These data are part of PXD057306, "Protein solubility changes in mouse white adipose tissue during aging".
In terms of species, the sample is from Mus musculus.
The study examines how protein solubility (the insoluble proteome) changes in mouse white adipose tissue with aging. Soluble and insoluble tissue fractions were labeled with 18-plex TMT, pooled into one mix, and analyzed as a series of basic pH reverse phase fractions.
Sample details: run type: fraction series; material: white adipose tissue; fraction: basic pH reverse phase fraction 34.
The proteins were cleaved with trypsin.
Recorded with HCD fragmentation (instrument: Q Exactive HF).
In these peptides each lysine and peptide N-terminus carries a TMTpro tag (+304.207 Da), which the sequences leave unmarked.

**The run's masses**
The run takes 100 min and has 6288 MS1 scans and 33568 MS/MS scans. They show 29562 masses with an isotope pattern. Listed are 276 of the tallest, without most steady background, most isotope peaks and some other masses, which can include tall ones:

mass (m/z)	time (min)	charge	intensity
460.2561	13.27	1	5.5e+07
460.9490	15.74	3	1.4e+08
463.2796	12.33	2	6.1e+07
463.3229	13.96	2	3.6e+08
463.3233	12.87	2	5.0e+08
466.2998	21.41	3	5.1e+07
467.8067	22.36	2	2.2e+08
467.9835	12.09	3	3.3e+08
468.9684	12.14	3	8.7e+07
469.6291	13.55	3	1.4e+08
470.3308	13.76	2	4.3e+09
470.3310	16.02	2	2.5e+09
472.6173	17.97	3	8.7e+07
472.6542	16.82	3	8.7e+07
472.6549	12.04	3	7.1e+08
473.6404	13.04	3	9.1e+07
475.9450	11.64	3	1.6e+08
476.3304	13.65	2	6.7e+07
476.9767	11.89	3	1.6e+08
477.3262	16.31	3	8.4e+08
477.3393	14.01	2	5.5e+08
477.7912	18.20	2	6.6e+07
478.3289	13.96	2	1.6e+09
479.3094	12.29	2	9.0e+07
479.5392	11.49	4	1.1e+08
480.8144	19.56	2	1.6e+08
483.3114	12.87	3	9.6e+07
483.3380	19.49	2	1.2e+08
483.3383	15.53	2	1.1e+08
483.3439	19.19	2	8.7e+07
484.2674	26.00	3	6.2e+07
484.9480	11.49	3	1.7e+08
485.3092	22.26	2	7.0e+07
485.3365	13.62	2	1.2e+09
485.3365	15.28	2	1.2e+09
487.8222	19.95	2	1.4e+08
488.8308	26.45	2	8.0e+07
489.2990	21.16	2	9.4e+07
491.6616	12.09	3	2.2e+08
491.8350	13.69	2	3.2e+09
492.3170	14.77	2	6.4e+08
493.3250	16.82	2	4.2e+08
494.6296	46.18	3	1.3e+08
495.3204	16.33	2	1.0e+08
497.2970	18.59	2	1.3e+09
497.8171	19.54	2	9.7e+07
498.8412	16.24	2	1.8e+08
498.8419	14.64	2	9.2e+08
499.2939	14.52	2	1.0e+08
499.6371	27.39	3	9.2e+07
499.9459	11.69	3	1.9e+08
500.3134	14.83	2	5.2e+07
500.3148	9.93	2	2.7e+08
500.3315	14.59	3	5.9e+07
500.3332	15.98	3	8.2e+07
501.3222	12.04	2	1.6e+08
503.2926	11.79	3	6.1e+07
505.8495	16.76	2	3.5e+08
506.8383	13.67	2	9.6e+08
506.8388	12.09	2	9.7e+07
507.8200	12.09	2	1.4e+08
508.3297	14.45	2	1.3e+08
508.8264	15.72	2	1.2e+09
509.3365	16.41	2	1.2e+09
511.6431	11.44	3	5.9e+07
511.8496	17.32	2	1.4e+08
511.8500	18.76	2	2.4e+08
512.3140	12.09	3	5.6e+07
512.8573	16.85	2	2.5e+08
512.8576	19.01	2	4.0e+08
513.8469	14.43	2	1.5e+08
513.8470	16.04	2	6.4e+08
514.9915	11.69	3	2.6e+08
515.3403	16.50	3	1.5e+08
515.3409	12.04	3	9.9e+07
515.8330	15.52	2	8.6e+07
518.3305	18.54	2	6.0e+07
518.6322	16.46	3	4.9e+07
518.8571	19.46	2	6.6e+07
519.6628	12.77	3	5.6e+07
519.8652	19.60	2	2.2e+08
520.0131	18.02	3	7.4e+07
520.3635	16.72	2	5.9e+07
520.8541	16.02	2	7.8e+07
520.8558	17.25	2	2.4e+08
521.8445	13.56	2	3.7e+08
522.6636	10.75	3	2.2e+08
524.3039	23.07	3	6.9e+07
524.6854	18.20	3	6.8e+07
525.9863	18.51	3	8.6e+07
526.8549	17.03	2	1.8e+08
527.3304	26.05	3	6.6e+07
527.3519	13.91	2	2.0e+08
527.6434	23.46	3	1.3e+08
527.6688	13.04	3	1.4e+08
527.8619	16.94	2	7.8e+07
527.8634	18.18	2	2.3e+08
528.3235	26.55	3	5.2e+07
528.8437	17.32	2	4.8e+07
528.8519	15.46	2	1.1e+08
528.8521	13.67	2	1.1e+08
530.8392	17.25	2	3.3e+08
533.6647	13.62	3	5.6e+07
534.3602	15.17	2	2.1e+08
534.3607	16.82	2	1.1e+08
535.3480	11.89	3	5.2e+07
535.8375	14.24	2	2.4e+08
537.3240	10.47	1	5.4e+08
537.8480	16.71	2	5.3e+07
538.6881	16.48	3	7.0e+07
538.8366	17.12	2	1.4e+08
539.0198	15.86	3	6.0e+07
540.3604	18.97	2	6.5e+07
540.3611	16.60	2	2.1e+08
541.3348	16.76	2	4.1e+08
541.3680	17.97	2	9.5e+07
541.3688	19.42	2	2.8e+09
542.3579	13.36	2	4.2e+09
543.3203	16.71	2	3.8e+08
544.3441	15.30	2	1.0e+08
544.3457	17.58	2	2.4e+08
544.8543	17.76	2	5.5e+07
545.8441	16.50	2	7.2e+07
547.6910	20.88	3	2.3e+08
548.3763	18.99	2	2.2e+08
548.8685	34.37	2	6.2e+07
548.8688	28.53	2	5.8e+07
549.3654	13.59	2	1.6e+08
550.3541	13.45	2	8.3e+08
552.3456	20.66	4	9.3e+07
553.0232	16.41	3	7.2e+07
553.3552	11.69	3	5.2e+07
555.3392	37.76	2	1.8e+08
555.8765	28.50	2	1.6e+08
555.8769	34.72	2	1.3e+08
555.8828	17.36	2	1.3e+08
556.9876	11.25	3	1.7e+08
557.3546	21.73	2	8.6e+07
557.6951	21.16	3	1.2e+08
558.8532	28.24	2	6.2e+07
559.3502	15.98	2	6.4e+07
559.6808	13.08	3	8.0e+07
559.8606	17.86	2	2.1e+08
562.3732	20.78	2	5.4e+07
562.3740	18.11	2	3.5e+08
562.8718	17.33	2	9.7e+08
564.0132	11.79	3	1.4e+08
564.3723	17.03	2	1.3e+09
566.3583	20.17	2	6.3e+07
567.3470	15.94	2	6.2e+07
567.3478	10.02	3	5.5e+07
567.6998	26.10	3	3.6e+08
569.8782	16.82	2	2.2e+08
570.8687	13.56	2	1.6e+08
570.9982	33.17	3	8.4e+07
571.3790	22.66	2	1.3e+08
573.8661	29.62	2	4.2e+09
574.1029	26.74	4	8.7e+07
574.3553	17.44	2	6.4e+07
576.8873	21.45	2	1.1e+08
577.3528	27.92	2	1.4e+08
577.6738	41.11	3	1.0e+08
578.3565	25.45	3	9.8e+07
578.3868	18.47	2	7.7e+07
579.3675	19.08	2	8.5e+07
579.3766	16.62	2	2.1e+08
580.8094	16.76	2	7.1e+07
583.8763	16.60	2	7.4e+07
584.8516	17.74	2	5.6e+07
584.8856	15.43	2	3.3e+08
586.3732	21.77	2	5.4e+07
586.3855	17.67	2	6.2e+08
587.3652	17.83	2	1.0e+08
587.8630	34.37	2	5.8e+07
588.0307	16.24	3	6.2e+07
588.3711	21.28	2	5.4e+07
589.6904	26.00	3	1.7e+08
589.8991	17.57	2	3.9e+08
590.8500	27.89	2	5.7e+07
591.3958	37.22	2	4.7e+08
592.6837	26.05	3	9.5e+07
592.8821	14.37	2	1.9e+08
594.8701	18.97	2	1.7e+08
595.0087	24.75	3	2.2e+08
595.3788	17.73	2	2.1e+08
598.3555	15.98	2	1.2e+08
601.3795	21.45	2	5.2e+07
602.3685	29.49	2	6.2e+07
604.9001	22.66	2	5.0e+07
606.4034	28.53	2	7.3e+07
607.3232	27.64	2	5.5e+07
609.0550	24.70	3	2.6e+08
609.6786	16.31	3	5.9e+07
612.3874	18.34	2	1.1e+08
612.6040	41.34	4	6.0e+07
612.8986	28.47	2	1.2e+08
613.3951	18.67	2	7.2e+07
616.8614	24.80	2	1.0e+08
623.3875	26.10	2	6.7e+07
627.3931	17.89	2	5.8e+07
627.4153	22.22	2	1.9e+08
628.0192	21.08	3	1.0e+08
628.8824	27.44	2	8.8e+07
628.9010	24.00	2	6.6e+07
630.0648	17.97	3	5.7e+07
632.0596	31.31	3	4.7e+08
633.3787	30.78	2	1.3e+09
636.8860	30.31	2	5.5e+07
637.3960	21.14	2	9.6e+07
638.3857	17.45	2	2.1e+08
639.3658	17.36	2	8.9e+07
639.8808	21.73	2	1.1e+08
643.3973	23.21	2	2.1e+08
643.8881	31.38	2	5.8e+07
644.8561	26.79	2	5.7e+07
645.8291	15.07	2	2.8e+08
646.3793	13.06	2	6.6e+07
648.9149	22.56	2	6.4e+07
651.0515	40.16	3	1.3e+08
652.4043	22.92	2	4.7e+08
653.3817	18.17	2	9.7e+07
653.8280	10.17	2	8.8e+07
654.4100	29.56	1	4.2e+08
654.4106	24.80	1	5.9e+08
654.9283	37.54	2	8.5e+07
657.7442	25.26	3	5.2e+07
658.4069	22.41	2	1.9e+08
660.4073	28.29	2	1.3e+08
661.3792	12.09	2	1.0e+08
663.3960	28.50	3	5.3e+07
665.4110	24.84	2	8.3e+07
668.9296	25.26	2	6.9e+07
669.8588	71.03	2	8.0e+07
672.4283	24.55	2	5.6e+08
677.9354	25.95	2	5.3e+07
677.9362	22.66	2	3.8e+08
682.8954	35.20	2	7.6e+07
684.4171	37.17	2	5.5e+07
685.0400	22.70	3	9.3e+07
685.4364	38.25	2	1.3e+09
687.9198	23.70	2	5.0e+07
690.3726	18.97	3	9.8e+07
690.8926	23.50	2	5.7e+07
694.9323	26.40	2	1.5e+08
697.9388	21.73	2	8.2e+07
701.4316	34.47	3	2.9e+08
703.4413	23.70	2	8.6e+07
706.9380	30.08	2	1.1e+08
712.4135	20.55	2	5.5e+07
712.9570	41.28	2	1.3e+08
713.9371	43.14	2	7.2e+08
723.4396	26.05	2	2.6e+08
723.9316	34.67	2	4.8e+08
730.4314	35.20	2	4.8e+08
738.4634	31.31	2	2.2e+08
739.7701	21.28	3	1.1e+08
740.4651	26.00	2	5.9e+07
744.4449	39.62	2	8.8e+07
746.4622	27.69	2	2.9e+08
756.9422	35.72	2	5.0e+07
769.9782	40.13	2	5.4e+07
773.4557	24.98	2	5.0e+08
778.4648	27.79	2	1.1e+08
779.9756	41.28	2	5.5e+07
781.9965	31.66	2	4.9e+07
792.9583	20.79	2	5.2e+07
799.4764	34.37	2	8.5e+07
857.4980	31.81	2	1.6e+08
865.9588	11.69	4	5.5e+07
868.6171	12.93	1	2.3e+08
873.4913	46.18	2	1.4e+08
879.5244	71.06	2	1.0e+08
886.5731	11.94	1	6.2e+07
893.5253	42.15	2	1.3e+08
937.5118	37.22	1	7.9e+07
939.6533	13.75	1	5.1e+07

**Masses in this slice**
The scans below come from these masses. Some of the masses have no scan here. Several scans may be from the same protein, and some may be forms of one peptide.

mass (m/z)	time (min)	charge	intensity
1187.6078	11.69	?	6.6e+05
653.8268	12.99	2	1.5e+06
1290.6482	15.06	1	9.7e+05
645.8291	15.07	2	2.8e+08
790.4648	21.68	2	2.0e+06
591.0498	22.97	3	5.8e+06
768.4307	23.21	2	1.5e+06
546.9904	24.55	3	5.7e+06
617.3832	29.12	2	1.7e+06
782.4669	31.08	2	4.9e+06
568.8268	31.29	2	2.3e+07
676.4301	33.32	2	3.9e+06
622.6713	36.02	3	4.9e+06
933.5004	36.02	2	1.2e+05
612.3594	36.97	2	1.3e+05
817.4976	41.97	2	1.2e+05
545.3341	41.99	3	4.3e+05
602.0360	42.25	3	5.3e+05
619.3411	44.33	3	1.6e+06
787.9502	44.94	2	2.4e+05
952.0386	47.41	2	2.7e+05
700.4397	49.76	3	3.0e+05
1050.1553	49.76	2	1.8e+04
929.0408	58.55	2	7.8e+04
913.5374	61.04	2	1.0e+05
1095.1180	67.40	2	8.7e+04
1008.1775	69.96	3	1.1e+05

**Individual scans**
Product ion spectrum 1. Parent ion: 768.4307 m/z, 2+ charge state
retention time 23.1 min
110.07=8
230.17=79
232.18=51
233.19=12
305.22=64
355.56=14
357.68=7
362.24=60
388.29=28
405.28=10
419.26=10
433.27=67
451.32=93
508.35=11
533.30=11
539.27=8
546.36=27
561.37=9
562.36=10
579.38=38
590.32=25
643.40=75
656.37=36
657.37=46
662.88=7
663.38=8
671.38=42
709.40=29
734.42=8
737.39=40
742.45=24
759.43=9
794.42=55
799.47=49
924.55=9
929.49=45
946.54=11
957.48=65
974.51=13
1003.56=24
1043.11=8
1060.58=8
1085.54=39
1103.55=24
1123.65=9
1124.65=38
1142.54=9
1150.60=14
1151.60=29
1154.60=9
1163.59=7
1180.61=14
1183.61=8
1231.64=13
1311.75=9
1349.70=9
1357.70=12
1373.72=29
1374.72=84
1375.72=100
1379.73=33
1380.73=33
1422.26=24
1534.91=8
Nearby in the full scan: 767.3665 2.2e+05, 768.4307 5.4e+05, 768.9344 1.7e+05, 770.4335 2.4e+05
Assignment: GGGGGFGYQK - 0.99
Peak identities: y1 451.32, y2 579.38, y3 742.45, y4 799.47, y5 946.54, y6 1003.56, y7 1060.58, b1 362.24, b2 419.26, b4 533.30, b5 590.32, b6 737.39, b7 794.42, b8 957.48, b9 1085.54, y2-H2O 561.37, y2-NH3 562.36, a6 709.40, a8 929.49, parent-H2O^2+ 759.43, tag ion 305.22

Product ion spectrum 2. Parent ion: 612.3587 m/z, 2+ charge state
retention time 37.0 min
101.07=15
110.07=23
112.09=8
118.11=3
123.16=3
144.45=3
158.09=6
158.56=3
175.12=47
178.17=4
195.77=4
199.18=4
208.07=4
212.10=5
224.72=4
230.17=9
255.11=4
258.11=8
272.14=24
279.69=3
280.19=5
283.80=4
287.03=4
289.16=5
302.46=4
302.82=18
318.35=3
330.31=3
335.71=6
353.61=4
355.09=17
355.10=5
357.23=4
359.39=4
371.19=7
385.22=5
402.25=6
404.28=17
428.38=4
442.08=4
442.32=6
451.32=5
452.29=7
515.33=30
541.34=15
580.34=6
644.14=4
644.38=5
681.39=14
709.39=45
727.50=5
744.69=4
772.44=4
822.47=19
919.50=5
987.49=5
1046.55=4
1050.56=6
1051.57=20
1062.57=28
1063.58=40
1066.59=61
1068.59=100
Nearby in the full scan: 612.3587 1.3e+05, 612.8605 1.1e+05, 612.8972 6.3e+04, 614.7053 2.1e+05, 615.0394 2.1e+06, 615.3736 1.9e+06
Assignment: FQEIINR - 0.99
Peak identities: y1 175.12, y2 289.16, y3 402.25, y4 515.33, y5 644.38, y6 772.44, b1 452.29, b2 580.34, b3 709.39, b4 822.47, y1-NH3 158.09, y2-NH3 272.14, y3-NH3 385.22, a3 681.39, internal QEI 371.19, imm. Q 101.07, imm. R-NH3 112.09

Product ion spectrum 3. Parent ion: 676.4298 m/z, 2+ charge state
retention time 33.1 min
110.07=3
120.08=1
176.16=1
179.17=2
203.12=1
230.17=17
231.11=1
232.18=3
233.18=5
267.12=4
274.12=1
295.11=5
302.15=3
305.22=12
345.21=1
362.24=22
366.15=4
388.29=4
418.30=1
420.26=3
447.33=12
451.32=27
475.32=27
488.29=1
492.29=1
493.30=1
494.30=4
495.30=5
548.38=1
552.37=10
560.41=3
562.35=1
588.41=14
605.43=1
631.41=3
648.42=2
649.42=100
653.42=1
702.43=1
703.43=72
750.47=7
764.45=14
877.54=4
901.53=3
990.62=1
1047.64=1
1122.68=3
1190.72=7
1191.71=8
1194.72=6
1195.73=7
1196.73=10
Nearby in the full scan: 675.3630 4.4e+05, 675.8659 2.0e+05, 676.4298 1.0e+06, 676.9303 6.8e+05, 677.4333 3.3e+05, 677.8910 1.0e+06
Assignment: GIIDPTK - 0.95
Peak identities: y1 451.32, y2 552.37, y3 649.42, y4 764.45, y5 877.54, y6 990.62, b1 362.24, b2 475.32, b3 588.41, b4 703.43, b6 901.53, y3-H2O 631.41, a2 447.33, a3 560.41, tag ion 305.22

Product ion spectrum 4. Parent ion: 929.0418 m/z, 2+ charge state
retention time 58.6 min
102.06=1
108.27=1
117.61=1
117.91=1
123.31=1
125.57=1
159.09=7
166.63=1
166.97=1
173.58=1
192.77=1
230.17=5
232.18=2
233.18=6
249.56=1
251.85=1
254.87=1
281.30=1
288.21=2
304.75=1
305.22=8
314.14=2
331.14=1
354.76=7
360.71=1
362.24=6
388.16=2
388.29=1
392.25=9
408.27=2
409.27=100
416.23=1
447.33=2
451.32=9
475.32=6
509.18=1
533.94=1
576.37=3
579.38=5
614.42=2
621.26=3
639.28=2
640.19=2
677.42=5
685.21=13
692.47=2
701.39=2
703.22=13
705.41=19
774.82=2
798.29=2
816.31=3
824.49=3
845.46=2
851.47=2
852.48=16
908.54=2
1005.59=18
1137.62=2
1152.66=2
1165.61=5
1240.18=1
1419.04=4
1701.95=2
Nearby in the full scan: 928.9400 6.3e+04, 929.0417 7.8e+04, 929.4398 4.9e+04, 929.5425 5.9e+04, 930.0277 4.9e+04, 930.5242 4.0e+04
Assignment: GLTEFPSELQK - 0.99
Peak identities: y1 451.32, y2 579.38, y3 692.47, y5 908.54, y6 1005.59, y7 1152.66, b1 362.24, b2 475.32, b3 576.37, b4 705.41, b5 852.48, b8 1165.61, a2 447.33, a4 677.42, a5 824.49, a8 1137.62, internal PSE 314.14, imm. E 102.06, tag ion 305.22

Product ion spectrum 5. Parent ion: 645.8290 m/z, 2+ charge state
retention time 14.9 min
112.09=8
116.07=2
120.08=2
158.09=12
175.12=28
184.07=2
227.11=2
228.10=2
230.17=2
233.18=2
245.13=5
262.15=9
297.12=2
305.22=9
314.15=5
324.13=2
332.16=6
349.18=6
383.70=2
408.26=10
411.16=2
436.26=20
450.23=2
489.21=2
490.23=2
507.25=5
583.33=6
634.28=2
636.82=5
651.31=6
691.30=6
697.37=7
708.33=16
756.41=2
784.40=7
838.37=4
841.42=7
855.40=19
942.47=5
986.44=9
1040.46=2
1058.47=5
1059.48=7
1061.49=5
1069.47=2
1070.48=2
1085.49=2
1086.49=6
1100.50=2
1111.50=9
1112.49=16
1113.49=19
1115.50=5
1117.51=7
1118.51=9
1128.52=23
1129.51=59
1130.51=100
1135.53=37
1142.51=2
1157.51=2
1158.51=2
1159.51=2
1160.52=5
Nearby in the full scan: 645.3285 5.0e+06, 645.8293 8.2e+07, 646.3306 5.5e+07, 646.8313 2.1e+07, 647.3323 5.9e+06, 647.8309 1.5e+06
Assignment: MFGGSGTSSR - 0.99
Peak identities: y1 175.12, y2 262.15, y3 349.18, y4 450.23, y5 507.25, y7 651.31, y8 708.33, y9 855.40, b1 436.26, b2 583.33, b4 697.37, b5 784.40, b6 841.42, b7 942.47, y1-NH3 158.09, y2-NH3 245.13, y3-NH3 332.16, y5-NH3 490.23, y7-NH3 634.28, y8-NH3 691.30, y9-NH3 838.37, a1 408.26, a5 756.41, parent-H2O^2+ 636.82, imm. R-NH3 112.09, imm. F 120.08, tag ion 305.22

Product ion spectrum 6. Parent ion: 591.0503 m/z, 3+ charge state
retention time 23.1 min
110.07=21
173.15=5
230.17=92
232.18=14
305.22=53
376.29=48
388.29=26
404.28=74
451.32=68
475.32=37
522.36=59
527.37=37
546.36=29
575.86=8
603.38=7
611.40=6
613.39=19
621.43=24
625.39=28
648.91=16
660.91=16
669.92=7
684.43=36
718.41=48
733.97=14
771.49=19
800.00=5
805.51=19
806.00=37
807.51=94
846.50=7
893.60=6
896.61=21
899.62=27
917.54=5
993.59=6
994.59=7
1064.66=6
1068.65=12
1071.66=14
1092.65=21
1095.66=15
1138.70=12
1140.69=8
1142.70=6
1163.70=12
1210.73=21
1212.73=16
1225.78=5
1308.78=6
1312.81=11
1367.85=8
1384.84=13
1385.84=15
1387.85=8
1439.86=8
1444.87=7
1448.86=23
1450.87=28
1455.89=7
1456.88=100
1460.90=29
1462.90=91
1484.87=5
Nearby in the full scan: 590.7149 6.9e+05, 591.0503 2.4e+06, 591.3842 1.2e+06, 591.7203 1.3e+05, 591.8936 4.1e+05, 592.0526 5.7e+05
Assignment: VAAGDKVAK - 0.99
Peak identities: y1 451.32, y2 522.36, y3 621.43, y4^2+ 527.37, y6 1225.78, y6^2+ 613.39, y7^2+ 648.91, y8 1367.85, y8^2+ 684.43, b1 404.28, b2 475.32, b3 546.36, b4 603.38, b5 718.41, b6^2+ 575.86, b7^2+ 625.39, b8^2+ 660.91, a1 376.29, tag ion 305.22

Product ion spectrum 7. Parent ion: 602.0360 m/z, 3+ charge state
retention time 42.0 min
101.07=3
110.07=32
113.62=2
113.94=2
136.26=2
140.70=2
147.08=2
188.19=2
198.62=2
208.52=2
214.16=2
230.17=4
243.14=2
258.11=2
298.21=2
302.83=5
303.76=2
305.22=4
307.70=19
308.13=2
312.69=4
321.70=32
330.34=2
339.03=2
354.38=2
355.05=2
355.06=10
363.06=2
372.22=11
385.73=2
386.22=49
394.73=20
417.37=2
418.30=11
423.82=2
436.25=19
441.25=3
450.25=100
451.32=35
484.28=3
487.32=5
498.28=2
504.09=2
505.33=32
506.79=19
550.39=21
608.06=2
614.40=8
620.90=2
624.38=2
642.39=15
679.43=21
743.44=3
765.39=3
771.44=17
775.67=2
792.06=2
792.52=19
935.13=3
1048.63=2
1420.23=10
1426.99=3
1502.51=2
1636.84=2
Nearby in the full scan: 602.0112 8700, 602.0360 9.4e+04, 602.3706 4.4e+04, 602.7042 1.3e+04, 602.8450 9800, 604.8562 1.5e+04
Assignment: LSHEQLLEVK - 0.99
Peak identities: y1 451.32, y2 550.39, y3 679.43, y4 792.52, b1 418.30, b2 505.33, b3 642.39, b3^2+ 321.70, b4 771.44, b4^2+ 386.22, b5^2+ 450.25, b6^2+ 506.79, b2-H2O 487.32, b3-H2O 624.38, b3-H2O^2+ 312.69, b5-H2O^2+ 441.25, b6-NH3^2+ 498.28, a3 614.40, a4 743.44, internal LE 243.14, internal EQ 258.11, internal EQLL 484.28, imm. Q 101.07, imm. H 110.07, tag ion 305.22

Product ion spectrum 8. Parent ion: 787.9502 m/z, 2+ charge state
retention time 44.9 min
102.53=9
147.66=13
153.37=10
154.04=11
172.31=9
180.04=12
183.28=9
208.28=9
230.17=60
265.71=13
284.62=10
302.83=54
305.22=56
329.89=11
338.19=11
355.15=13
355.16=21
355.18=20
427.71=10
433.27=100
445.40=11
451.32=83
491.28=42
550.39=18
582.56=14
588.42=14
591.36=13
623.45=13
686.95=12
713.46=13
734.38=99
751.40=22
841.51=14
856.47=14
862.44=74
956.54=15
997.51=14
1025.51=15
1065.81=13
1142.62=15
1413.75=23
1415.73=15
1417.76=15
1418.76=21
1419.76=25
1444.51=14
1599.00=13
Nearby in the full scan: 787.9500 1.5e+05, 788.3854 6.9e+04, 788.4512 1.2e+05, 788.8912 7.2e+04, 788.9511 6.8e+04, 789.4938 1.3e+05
Assignment: QWDQYVK - 0.99
Peak identities: y1 451.32, y2 550.39, y3 713.46, y4 841.51, y5 956.54, y6 1142.62, b1 433.27, b3 734.38, b4 862.44, b5 1025.51, a2 591.36, a5 997.51, tag ion 305.22

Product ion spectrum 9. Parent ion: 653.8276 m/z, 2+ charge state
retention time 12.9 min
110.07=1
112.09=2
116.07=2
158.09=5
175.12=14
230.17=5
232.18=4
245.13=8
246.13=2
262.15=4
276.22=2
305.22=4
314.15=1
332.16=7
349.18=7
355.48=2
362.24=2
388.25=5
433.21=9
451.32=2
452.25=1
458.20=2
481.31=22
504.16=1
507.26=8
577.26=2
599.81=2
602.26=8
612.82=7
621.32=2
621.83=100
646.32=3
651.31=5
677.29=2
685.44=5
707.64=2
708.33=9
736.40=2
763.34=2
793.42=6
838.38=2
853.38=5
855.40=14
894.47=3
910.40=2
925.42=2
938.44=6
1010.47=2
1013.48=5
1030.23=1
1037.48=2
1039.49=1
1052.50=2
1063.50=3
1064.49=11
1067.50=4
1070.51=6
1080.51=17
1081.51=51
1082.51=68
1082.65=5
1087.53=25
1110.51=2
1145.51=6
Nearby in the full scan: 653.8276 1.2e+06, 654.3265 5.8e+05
Compared with scan 5, the neutral mass is about 16.00 Da heavier. Recurring here: scan 5's y1, y2, y3, y5, y7, y8 and y9. Shifted by that mass: that scan's b1 to 452.25.
Assignment: M(ox)FGGSGTSSR - 0.99
Peak identities: y1 175.12, y2 262.15, y3 349.18, y5 507.26, y7 651.31, y8 708.33, y9 855.40, b1 452.25, y1-NH3 158.09, y2-NH3 245.13, y3-NH3 332.16, y4-NH3 433.21, y6-NH3 577.26, y9-NH3 838.38, b5-CH4SO 736.40, b6-CH4SO 793.42, b7-CH4SO 894.47, parent-CH4SO^2+ 621.83, imm. R-NH3 112.09, tag ion 305.22

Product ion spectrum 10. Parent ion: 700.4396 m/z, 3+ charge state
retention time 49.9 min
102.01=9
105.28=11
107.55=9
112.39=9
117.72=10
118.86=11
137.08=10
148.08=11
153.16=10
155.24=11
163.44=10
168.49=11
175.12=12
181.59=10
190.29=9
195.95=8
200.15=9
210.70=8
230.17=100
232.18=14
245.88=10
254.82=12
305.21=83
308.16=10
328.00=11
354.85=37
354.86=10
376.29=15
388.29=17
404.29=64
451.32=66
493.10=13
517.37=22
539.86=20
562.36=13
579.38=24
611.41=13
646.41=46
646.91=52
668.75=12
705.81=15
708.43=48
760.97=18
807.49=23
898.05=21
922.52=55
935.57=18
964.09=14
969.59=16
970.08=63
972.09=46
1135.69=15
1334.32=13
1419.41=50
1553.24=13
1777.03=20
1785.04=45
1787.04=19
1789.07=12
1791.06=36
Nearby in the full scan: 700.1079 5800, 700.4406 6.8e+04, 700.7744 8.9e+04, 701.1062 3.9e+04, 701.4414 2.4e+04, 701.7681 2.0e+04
Assignment: VLEKVDVEQK - 0.99
Peak identities: y1 451.32, y2 579.38, y3 708.43, y4 807.49, y5 922.52, b1 404.29, b2 517.37, b3 646.41, b4^2+ 539.86, b6^2+ 646.91, b8^2+ 760.97, y2-NH3 562.36, a1 376.29, tag ion 305.21

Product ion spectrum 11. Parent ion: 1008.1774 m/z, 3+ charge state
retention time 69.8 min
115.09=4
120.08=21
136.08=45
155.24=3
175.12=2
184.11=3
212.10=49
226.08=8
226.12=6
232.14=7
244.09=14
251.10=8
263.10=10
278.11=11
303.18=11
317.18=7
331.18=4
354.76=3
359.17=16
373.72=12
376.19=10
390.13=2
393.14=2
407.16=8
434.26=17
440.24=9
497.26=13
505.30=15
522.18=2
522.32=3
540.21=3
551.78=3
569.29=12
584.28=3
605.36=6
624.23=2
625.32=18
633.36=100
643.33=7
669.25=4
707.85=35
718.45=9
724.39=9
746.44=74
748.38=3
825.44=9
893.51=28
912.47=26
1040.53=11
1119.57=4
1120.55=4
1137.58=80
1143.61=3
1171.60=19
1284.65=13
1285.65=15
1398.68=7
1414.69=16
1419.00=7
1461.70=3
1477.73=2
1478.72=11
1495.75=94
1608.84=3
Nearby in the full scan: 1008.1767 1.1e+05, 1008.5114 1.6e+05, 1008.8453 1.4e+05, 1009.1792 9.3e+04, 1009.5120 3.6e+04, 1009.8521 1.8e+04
Assignment: EAQIFDYNEIPNFPQSTVQGHAGR - 0.99
Peak identities: y1 175.12, y2 232.14, y3 303.18, y4 440.24, y5 497.26, y6 625.32, y7 724.39, y8 825.44, y9 912.47, y10 1040.53, y11 1137.58, y11^2+ 569.29, y12 1284.65, y13 1398.68, y14 1495.75, y14^2+ 748.38, y15 1608.84, b1 434.26, b2 505.30, b3 633.36, b4 746.44, b5 893.51, b7 1171.60, b8 1285.65, b9 1414.69, y11-H2O 1119.57, y11-NH3 1120.55, y14-H2O 1477.73, y14-NH3 1478.72, a3 605.36, a4 718.45, a7 1143.61, internal PN-CO 184.11, internal PN 212.10, internal NE-H2O 226.08, internal PQ 226.12, internal NE 244.09, internal FD 263.10, internal YN 278.11, internal PNF 359.17, internal IFD 376.19, internal DYN 393.14, internal YNE 407.16, internal DYNE 522.18, internal FDYN 540.21, internal PNFPQ 584.28, imm. F 120.08, imm. Y 136.08

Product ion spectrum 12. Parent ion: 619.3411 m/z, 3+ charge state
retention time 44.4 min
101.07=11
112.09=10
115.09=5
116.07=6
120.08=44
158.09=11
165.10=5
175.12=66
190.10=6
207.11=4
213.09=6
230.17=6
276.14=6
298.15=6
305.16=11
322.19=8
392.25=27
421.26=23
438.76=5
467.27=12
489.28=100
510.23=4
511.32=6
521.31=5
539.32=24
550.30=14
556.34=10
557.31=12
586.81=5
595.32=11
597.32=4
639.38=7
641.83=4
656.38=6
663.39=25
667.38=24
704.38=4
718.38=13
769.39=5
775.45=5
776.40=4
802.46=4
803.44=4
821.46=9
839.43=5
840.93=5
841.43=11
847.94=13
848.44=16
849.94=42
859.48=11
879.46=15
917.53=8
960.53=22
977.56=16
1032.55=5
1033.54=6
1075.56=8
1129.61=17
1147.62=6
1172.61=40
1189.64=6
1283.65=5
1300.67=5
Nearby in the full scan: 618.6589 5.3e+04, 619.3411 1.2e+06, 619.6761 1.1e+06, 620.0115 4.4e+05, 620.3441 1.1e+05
Assignment: SFQPDTGRIEVFR - 0.99
Peak identities: y1 175.12, y2 322.19, y3 421.26, y4 550.30, y5 663.39, y7^2+ 438.76, y8 977.56, y8^2+ 489.28, y10 1189.64, y10^2+ 595.32, b1 392.25, b2 539.32, b3 667.38, b5 879.46, b8^2+ 597.32, b10^2+ 718.38, y1-NH3 158.09, y2-NH3 305.16, y6-NH3 802.46, y7-NH3 859.48, y8-NH3 960.53, y9-NH3 1075.56, y10-NH3 1172.61, y10-NH3^2+ 586.81, y11-NH3 1300.67, b2-H2O 521.31, a2 511.32, a3 639.38, internal PD 213.09, internal FQ 276.14, imm. Q 101.07, imm. R-NH3 112.09, imm. F 120.08

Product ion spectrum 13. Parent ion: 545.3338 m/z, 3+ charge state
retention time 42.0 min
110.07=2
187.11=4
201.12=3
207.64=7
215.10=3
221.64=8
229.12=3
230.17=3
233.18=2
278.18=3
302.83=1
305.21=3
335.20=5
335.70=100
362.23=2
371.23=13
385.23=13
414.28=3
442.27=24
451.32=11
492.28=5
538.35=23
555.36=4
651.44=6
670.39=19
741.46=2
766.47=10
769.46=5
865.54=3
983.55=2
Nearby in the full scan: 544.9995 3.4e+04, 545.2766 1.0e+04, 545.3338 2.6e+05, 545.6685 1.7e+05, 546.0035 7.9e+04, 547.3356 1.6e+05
Assignment: HLDVVDLSK - 0.99
Peak identities: y1 451.32, y2 538.35, y3 651.44, y4 766.47, y5 865.54, b1 442.27, b1^2+ 221.64, b2 555.36, b2^2+ 278.18, b3 670.39, b3^2+ 335.70, b4 769.46, b4^2+ 385.23, b6 983.55, b6^2+ 492.28, a1 414.28, a4 741.46, internal DV-CO 187.11, internal LS 201.12, internal DV 215.10, internal LD 229.12, imm. H 110.07, tag ion 305.21

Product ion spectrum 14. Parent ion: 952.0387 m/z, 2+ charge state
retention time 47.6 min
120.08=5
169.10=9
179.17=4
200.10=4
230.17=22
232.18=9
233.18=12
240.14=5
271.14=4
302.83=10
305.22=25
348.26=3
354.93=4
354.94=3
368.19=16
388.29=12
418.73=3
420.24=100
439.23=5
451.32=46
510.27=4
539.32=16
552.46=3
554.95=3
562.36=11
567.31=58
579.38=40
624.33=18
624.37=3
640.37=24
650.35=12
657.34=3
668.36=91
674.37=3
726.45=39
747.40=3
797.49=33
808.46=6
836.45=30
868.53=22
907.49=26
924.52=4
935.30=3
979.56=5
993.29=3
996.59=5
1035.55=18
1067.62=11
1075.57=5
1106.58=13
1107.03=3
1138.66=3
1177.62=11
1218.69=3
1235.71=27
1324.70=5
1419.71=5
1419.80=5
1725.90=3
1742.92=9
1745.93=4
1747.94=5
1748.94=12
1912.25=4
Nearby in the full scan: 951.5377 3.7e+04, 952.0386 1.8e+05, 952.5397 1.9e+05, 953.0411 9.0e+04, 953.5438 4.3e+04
Assignment: DFTPAAQAAFQK - 0.99
Peak identities: y1 451.32, y2 579.38, y3 726.45, y4 797.49, y5 868.53, y6 996.59, y7 1067.62, y8 1138.66, y9 1235.71, b1 420.24, b2 567.31, b3 668.36, b5 836.45, b6 907.49, b7 1035.55, b8 1106.58, b9 1177.62, b10 1324.70, y2-NH3 562.36, y6-NH3 979.56, y9-NH3 1218.69, b3-H2O 650.35, b4-H2O 747.40, a2 539.32, a3 640.37, a5 808.46, internal PA 169.10, internal AQ 200.10, internal PAA 240.14, internal AAQ 271.14, internal PAAQ 368.19, internal PAAQA 439.23, internal PAAQAA 510.27, imm. F 120.08, tag ion 305.22

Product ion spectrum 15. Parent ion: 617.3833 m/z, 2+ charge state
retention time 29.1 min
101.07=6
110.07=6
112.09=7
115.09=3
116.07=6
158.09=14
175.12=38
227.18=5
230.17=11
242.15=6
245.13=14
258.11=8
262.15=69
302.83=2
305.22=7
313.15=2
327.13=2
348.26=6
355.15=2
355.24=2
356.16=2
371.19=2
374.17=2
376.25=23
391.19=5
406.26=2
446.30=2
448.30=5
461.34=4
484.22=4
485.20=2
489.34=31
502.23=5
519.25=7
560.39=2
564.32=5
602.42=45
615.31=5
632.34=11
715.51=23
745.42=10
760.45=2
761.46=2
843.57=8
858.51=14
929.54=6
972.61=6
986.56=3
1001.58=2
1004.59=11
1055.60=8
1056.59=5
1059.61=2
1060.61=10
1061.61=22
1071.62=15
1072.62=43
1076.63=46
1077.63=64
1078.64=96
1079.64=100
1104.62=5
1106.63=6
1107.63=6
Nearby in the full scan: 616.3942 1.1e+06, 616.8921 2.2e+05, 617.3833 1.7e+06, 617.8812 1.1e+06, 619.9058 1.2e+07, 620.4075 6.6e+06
Assignment: ALLIQESR - 0.99
Peak identities: y1 175.12, y2 262.15, y3 391.19, y4 519.25, y5 632.34, y6 745.42, y7 858.51, b1 376.25, b2 489.34, b3 602.42, b4 715.51, b5 843.57, b6 972.61, y1-NH3 158.09, y2-NH3 245.13, y3-NH3 374.17, y4-NH3 502.23, y5-NH3 615.31, a1 348.26, a2 461.34, internal LIQ 355.24, internal IQE 371.19, imm. Q 101.07, imm. R-NH3 112.09, tag ion 305.22

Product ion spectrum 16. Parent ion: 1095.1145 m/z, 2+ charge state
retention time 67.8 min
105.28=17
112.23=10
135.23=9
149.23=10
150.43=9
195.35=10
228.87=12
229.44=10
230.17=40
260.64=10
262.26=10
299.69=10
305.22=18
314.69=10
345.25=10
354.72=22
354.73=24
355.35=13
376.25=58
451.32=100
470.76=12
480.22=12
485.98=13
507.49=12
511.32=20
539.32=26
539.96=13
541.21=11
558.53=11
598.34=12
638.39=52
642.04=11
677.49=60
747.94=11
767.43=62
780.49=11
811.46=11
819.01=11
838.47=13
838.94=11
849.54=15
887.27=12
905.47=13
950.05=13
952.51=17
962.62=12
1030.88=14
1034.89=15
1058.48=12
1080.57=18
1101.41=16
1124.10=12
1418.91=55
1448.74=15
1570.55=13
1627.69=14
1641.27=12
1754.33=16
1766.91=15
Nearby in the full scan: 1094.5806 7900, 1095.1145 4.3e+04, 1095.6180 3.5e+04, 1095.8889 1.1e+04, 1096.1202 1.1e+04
Assignment: AYVEANQM(ox)LGDLIK - 0.99
Peak identities: y1 451.32, y3 677.49, y5 849.54, y6 962.62, b1 376.25, b2 539.32, b3 638.39, b4 767.43, b5 838.47, b6 952.51, b7 1080.57, b11-CH4SO 1448.74, a2 511.32, tag ion 305.22

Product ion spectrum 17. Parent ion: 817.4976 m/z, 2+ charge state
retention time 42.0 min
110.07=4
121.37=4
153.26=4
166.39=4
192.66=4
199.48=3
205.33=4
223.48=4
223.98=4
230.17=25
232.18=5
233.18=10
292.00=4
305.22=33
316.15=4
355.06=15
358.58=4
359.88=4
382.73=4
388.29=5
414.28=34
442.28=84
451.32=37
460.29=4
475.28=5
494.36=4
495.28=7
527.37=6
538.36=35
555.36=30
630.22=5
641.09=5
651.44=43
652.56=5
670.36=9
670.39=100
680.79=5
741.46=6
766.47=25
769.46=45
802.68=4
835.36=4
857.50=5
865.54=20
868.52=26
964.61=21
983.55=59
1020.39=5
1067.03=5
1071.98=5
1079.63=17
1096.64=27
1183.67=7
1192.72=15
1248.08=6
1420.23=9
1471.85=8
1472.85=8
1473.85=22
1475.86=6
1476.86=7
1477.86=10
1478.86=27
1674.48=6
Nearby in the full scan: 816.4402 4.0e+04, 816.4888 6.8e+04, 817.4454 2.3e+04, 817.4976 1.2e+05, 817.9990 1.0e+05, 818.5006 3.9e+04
Same neutral mass as scan 13, in a different charge state and at about the same time. Shared peaks include scan 13's b3, b4, b6, y1, y2, y3, y4 and y5.
Assignment: HLDVVDLSK - 0.99
Peak identities: y1 451.32, y2 538.36, y3 651.44, y4 766.47, y5 865.54, y6 964.61, y7 1079.63, y8 1192.72, b1 442.28, b2 555.36, b3 670.39, b4 769.46, b5 868.52, b6 983.55, b7 1096.64, b8 1183.67, a1 414.28, a2 527.37, a4 741.46, internal DLS 316.15, imm. H 110.07, tag ion 305.22

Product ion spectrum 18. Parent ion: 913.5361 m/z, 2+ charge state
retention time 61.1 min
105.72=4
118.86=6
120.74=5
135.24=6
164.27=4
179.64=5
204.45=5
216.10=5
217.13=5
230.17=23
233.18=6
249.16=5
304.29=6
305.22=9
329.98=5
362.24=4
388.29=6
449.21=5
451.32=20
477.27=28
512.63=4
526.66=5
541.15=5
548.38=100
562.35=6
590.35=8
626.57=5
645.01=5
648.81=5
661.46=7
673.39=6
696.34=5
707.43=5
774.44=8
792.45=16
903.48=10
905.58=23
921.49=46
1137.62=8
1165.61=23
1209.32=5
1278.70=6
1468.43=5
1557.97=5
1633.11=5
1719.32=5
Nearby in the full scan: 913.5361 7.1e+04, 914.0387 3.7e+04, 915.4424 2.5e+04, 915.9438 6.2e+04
Assignment: GDLTTEPFLPK - 0.99
Peak identities: y1 451.32, y2 548.38, y3 661.46, y5 905.58, b1 362.24, b2 477.27, b3 590.35, b5 792.45, b6 921.49, b8 1165.61, b9 1278.70, b4-H2O 673.39, b5-H2O 774.44, b6-H2O 903.48, a3 562.35, a8 1137.62, tag ion 305.22

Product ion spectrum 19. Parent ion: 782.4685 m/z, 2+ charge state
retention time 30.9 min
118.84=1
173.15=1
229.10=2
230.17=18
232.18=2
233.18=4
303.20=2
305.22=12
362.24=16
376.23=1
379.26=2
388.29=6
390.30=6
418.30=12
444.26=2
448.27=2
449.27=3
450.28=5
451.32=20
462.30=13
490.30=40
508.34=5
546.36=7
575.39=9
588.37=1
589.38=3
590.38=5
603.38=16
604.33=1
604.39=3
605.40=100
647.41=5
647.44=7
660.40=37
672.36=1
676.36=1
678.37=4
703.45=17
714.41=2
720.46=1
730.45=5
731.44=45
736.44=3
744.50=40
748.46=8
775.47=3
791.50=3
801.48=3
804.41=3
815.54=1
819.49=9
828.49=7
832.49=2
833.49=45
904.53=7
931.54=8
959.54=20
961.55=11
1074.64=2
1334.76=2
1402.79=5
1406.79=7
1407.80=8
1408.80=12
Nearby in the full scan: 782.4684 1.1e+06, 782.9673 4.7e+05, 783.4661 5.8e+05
Assignment: GQIGAPMPGK - 0.99
Peak identities: y1 451.32, y2 508.34, y3 605.40, y4 736.44, y5 833.49, y6 904.53, y7 961.55, y8 1074.64, b1 362.24, b2 490.30, b3 603.38, b4 660.40, b5 731.44, b6 828.49, b7 959.54, y3-NH3 588.37, b5-NH3 714.41, a2 462.30, a3 575.39, a5 703.45, a7 931.54, internal PM 229.10, tag ion 305.22
Looks chimeric with: IQTTAPPVK (2+, m/z 782.00): b2 546.36, b3 647.41, y3 647.44, y4 744.50, b4 748.46, y5 815.54, b5 819.49

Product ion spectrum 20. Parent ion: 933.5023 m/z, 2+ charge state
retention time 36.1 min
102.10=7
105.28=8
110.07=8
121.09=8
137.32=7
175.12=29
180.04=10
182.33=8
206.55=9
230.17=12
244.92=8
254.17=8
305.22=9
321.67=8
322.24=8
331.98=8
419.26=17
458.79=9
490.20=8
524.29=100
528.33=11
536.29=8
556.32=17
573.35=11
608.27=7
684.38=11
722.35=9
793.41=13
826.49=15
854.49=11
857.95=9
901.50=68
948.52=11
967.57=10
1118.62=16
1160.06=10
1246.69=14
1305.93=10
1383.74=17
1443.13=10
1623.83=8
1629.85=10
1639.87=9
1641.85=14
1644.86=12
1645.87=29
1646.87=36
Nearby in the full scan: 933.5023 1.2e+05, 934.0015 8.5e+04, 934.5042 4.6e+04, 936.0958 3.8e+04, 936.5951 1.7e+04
Assignment: NHQGLLLM(ox)DTTFR - 0.99
Peak identities: y1 175.12, y4 524.29, b1 419.26, b2 556.32, b3 684.38, b5 854.49, b6 967.57, y6-CH4SO 722.35, y8-CH4SO 948.52, y10-CH4SO 1118.62, y11-CH4SO 1246.69, y12-CH4SO 1383.74, a2 528.33, a5 826.49, parent-CH4SO^2+ 901.50, imm. H 110.07, tag ion 305.22

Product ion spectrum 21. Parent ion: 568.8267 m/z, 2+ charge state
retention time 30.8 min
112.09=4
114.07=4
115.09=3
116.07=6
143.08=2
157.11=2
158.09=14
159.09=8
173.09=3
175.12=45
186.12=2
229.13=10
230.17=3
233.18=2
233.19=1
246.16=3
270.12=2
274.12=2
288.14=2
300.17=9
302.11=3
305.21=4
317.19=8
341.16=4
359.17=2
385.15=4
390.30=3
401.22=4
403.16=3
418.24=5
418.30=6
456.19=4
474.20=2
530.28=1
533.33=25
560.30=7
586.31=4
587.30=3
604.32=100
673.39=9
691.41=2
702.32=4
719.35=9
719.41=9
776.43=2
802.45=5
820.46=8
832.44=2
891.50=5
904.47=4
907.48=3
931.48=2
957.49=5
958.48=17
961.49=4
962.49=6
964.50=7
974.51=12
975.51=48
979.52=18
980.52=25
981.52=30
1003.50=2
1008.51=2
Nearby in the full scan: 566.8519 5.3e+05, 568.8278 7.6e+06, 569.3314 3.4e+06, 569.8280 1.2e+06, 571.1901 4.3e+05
Assignment: IDWTAAR - 0.99
Peak identities: y1 175.12, y2 246.16, y3 317.19, y4 418.24, y5 604.32, y6 719.35, b1 418.30, b2 533.33, b3 719.41, b4 820.46, b5 891.50, y1-H2O 157.11, y1-NH3 158.09, y2-NH3 229.13, y3-NH3 300.17, y4-NH3 401.22, y5-H2O 586.31, y5-NH3 587.30, y6-NH3 702.32, b4-H2O 802.45, a1 390.30, a3 691.41, internal AA-CO 115.09, internal AA 143.08, internal TA 173.09, internal WT-H2O 270.12, internal DW-CO 274.12, internal WT 288.14, internal DW 302.11, internal WTA-H2O 341.16, internal WTA 359.17, internal DWT-H2O 385.15, internal DWT 403.16, internal DWTA 474.20, imm. R-NH3 112.09, imm. W 159.09, tag ion 305.21

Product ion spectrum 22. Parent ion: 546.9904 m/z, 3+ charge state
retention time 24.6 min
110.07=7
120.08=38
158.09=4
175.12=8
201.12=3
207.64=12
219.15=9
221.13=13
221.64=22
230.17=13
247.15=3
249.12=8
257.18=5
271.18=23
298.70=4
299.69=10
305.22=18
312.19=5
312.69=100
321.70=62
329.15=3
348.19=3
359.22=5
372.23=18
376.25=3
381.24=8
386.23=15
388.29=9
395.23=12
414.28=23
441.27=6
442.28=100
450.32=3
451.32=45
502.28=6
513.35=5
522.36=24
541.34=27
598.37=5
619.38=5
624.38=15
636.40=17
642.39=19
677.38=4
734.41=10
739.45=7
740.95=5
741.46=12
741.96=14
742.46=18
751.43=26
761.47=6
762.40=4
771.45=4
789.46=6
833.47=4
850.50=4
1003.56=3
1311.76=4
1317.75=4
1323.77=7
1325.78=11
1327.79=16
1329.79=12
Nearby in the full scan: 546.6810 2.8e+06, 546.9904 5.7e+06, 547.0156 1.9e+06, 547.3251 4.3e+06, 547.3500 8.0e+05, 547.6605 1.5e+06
Assignment: HVTFVDNAK - 0.99
Peak identities: y1 451.32, y2 522.36, y3 636.40, y4 751.43, y5 850.50, b1 442.28, b1^2+ 221.64, b2 541.34, b2^2+ 271.18, b3 642.39, b3^2+ 321.70, b4 789.46, b4^2+ 395.23, b6 1003.56, b6^2+ 502.28, y3-NH3 619.38, y4-NH3 734.41, y5-NH3 833.47, b3-H2O 624.38, b3-H2O^2+ 312.69, b4-H2O 771.45, b4-H2O^2+ 386.23, a1 414.28, a2 513.35, a4 761.47, internal VT 201.12, internal FV-CO 219.15, internal TF-CO 221.13, internal FV 247.15, internal TF 249.12, internal VDN 329.15, internal VTF 348.19, imm. H 110.07, imm. F 120.08, tag ion 305.22

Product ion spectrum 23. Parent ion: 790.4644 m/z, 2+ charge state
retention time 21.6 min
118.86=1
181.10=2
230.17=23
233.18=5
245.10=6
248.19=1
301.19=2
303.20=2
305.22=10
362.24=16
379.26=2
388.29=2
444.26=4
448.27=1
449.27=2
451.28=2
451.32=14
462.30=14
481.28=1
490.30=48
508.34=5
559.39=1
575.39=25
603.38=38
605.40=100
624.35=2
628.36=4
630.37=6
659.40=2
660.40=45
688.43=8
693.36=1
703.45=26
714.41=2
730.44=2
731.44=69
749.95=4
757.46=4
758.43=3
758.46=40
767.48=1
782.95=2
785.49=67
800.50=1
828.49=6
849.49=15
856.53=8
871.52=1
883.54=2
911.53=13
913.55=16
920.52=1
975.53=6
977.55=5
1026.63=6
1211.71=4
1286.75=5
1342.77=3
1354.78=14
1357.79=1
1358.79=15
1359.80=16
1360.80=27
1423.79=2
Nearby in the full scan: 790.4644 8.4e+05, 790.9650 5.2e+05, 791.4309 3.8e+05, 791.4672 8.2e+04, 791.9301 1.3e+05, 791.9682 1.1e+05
Compared with scan 19, this peptide measures about 15.99 Da heavier. Recurring here: scan 19's b2, b3, b4, b5, b6, y1, y2 and y3. Moved by the same mass: scan 19's b7 to 975.53, y5 to 849.49, y6 to 920.52, y7 to 977.55.
Assignment: GQIGAPM(ox)PGK - 0.99
Peak identities: y1 451.32, y2 508.34, y3 605.40, y5 849.49, y6 920.52, y7 977.55, b1 362.24, b2 490.30, b3 603.38, b4 660.40, b5 731.44, b6 828.49, b7 975.53, y4-CH4SO 688.43, y5-CH4SO 785.49, y6-CH4SO 856.53, y7-CH4SO 913.55, y8-CH4SO 1026.63, b5-NH3 714.41, b7-CH4SO 911.53, a2 462.30, a3 575.39, a5 703.45, a6 800.50, parent-CH4SO^2+ 758.46, internal PM(ox) 245.10, tag ion 305.22

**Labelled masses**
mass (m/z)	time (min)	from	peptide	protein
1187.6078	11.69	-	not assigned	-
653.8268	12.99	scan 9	M(ox)FGGSGTSSR	Vim
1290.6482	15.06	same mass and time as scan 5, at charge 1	MFGGSGTSSR	Vim
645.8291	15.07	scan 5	MFGGSGTSSR	Vim
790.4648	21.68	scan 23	GQIGAPM(ox)PGK	Pc
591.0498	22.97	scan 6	VAAGDKVAK	Pc
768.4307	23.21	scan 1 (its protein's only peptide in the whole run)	GGGGGFGYQK	Ddx18 (rests on one peptide)
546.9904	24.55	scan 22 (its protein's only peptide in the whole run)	HVTFVDNAK	Atg7 (rests on one peptide)
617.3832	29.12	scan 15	ALLIQESR	Ubr3
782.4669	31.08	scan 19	GQIGAPMPGK	Pc
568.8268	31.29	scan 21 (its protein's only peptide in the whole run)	IDWTAAR	Retn (rests on one peptide)
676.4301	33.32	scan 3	GIIDPTK	Hspd1 (or a close relative)
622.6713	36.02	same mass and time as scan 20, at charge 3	NHQGLLLM(ox)DTTFR	Pc
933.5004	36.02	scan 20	NHQGLLLM(ox)DTTFR	Pc
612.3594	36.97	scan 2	FQEIINR	Ubr3
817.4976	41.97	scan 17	HLDVVDLSK	Lrrc57
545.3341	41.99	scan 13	HLDVVDLSK	Lrrc57
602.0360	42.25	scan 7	LSHEQLLEVK	Hk2
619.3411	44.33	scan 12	SFQPDTGRIEVFR	Pc
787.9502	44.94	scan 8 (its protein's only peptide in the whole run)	QWDQYVK	Pctp (rests on one peptide)
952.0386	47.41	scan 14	DFTPAAQAAFQK	Hbb-bs (or a close relative)
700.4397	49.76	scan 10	VLEKVDVEQK	Chp1
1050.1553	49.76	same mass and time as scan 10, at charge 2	VLEKVDVEQK	Chp1
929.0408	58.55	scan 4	GLTEFPSELQK	Lrrc57
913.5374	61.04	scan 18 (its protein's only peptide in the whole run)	GDLTTEPFLPK	Slc35a2 (rests on one peptide)
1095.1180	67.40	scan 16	AYVEANQM(ox)LGDLIK	Pc
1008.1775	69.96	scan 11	EAQIFDYNEIPNFPQSTVQGHAGR	Pnp

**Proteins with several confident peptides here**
- Scans 2 and 15: 2 peptides of E3 ubiquitin-protein ligase UBR3 (Ubr3, Q5U430). These scans cover residues 1046-1052 and 1735-1742 of its 1889 residues.
- Scans 4, 13 and 17: 2 peptides of Leucine-rich repeat-containing protein 57 (Lrrc57, Q9D1G5). These scans cover residues 25-35 and 132-140 of its 239 residues.
- Scans 6, 12, 16, 19, 20 and 23: 5 peptides of Pyruvate carboxylase, mitochondrial (Pc, Q05920). These scans cover residues 386-398, 559-571, 893-906, 1110-1119 and 1125-1133 of its 1178 residues.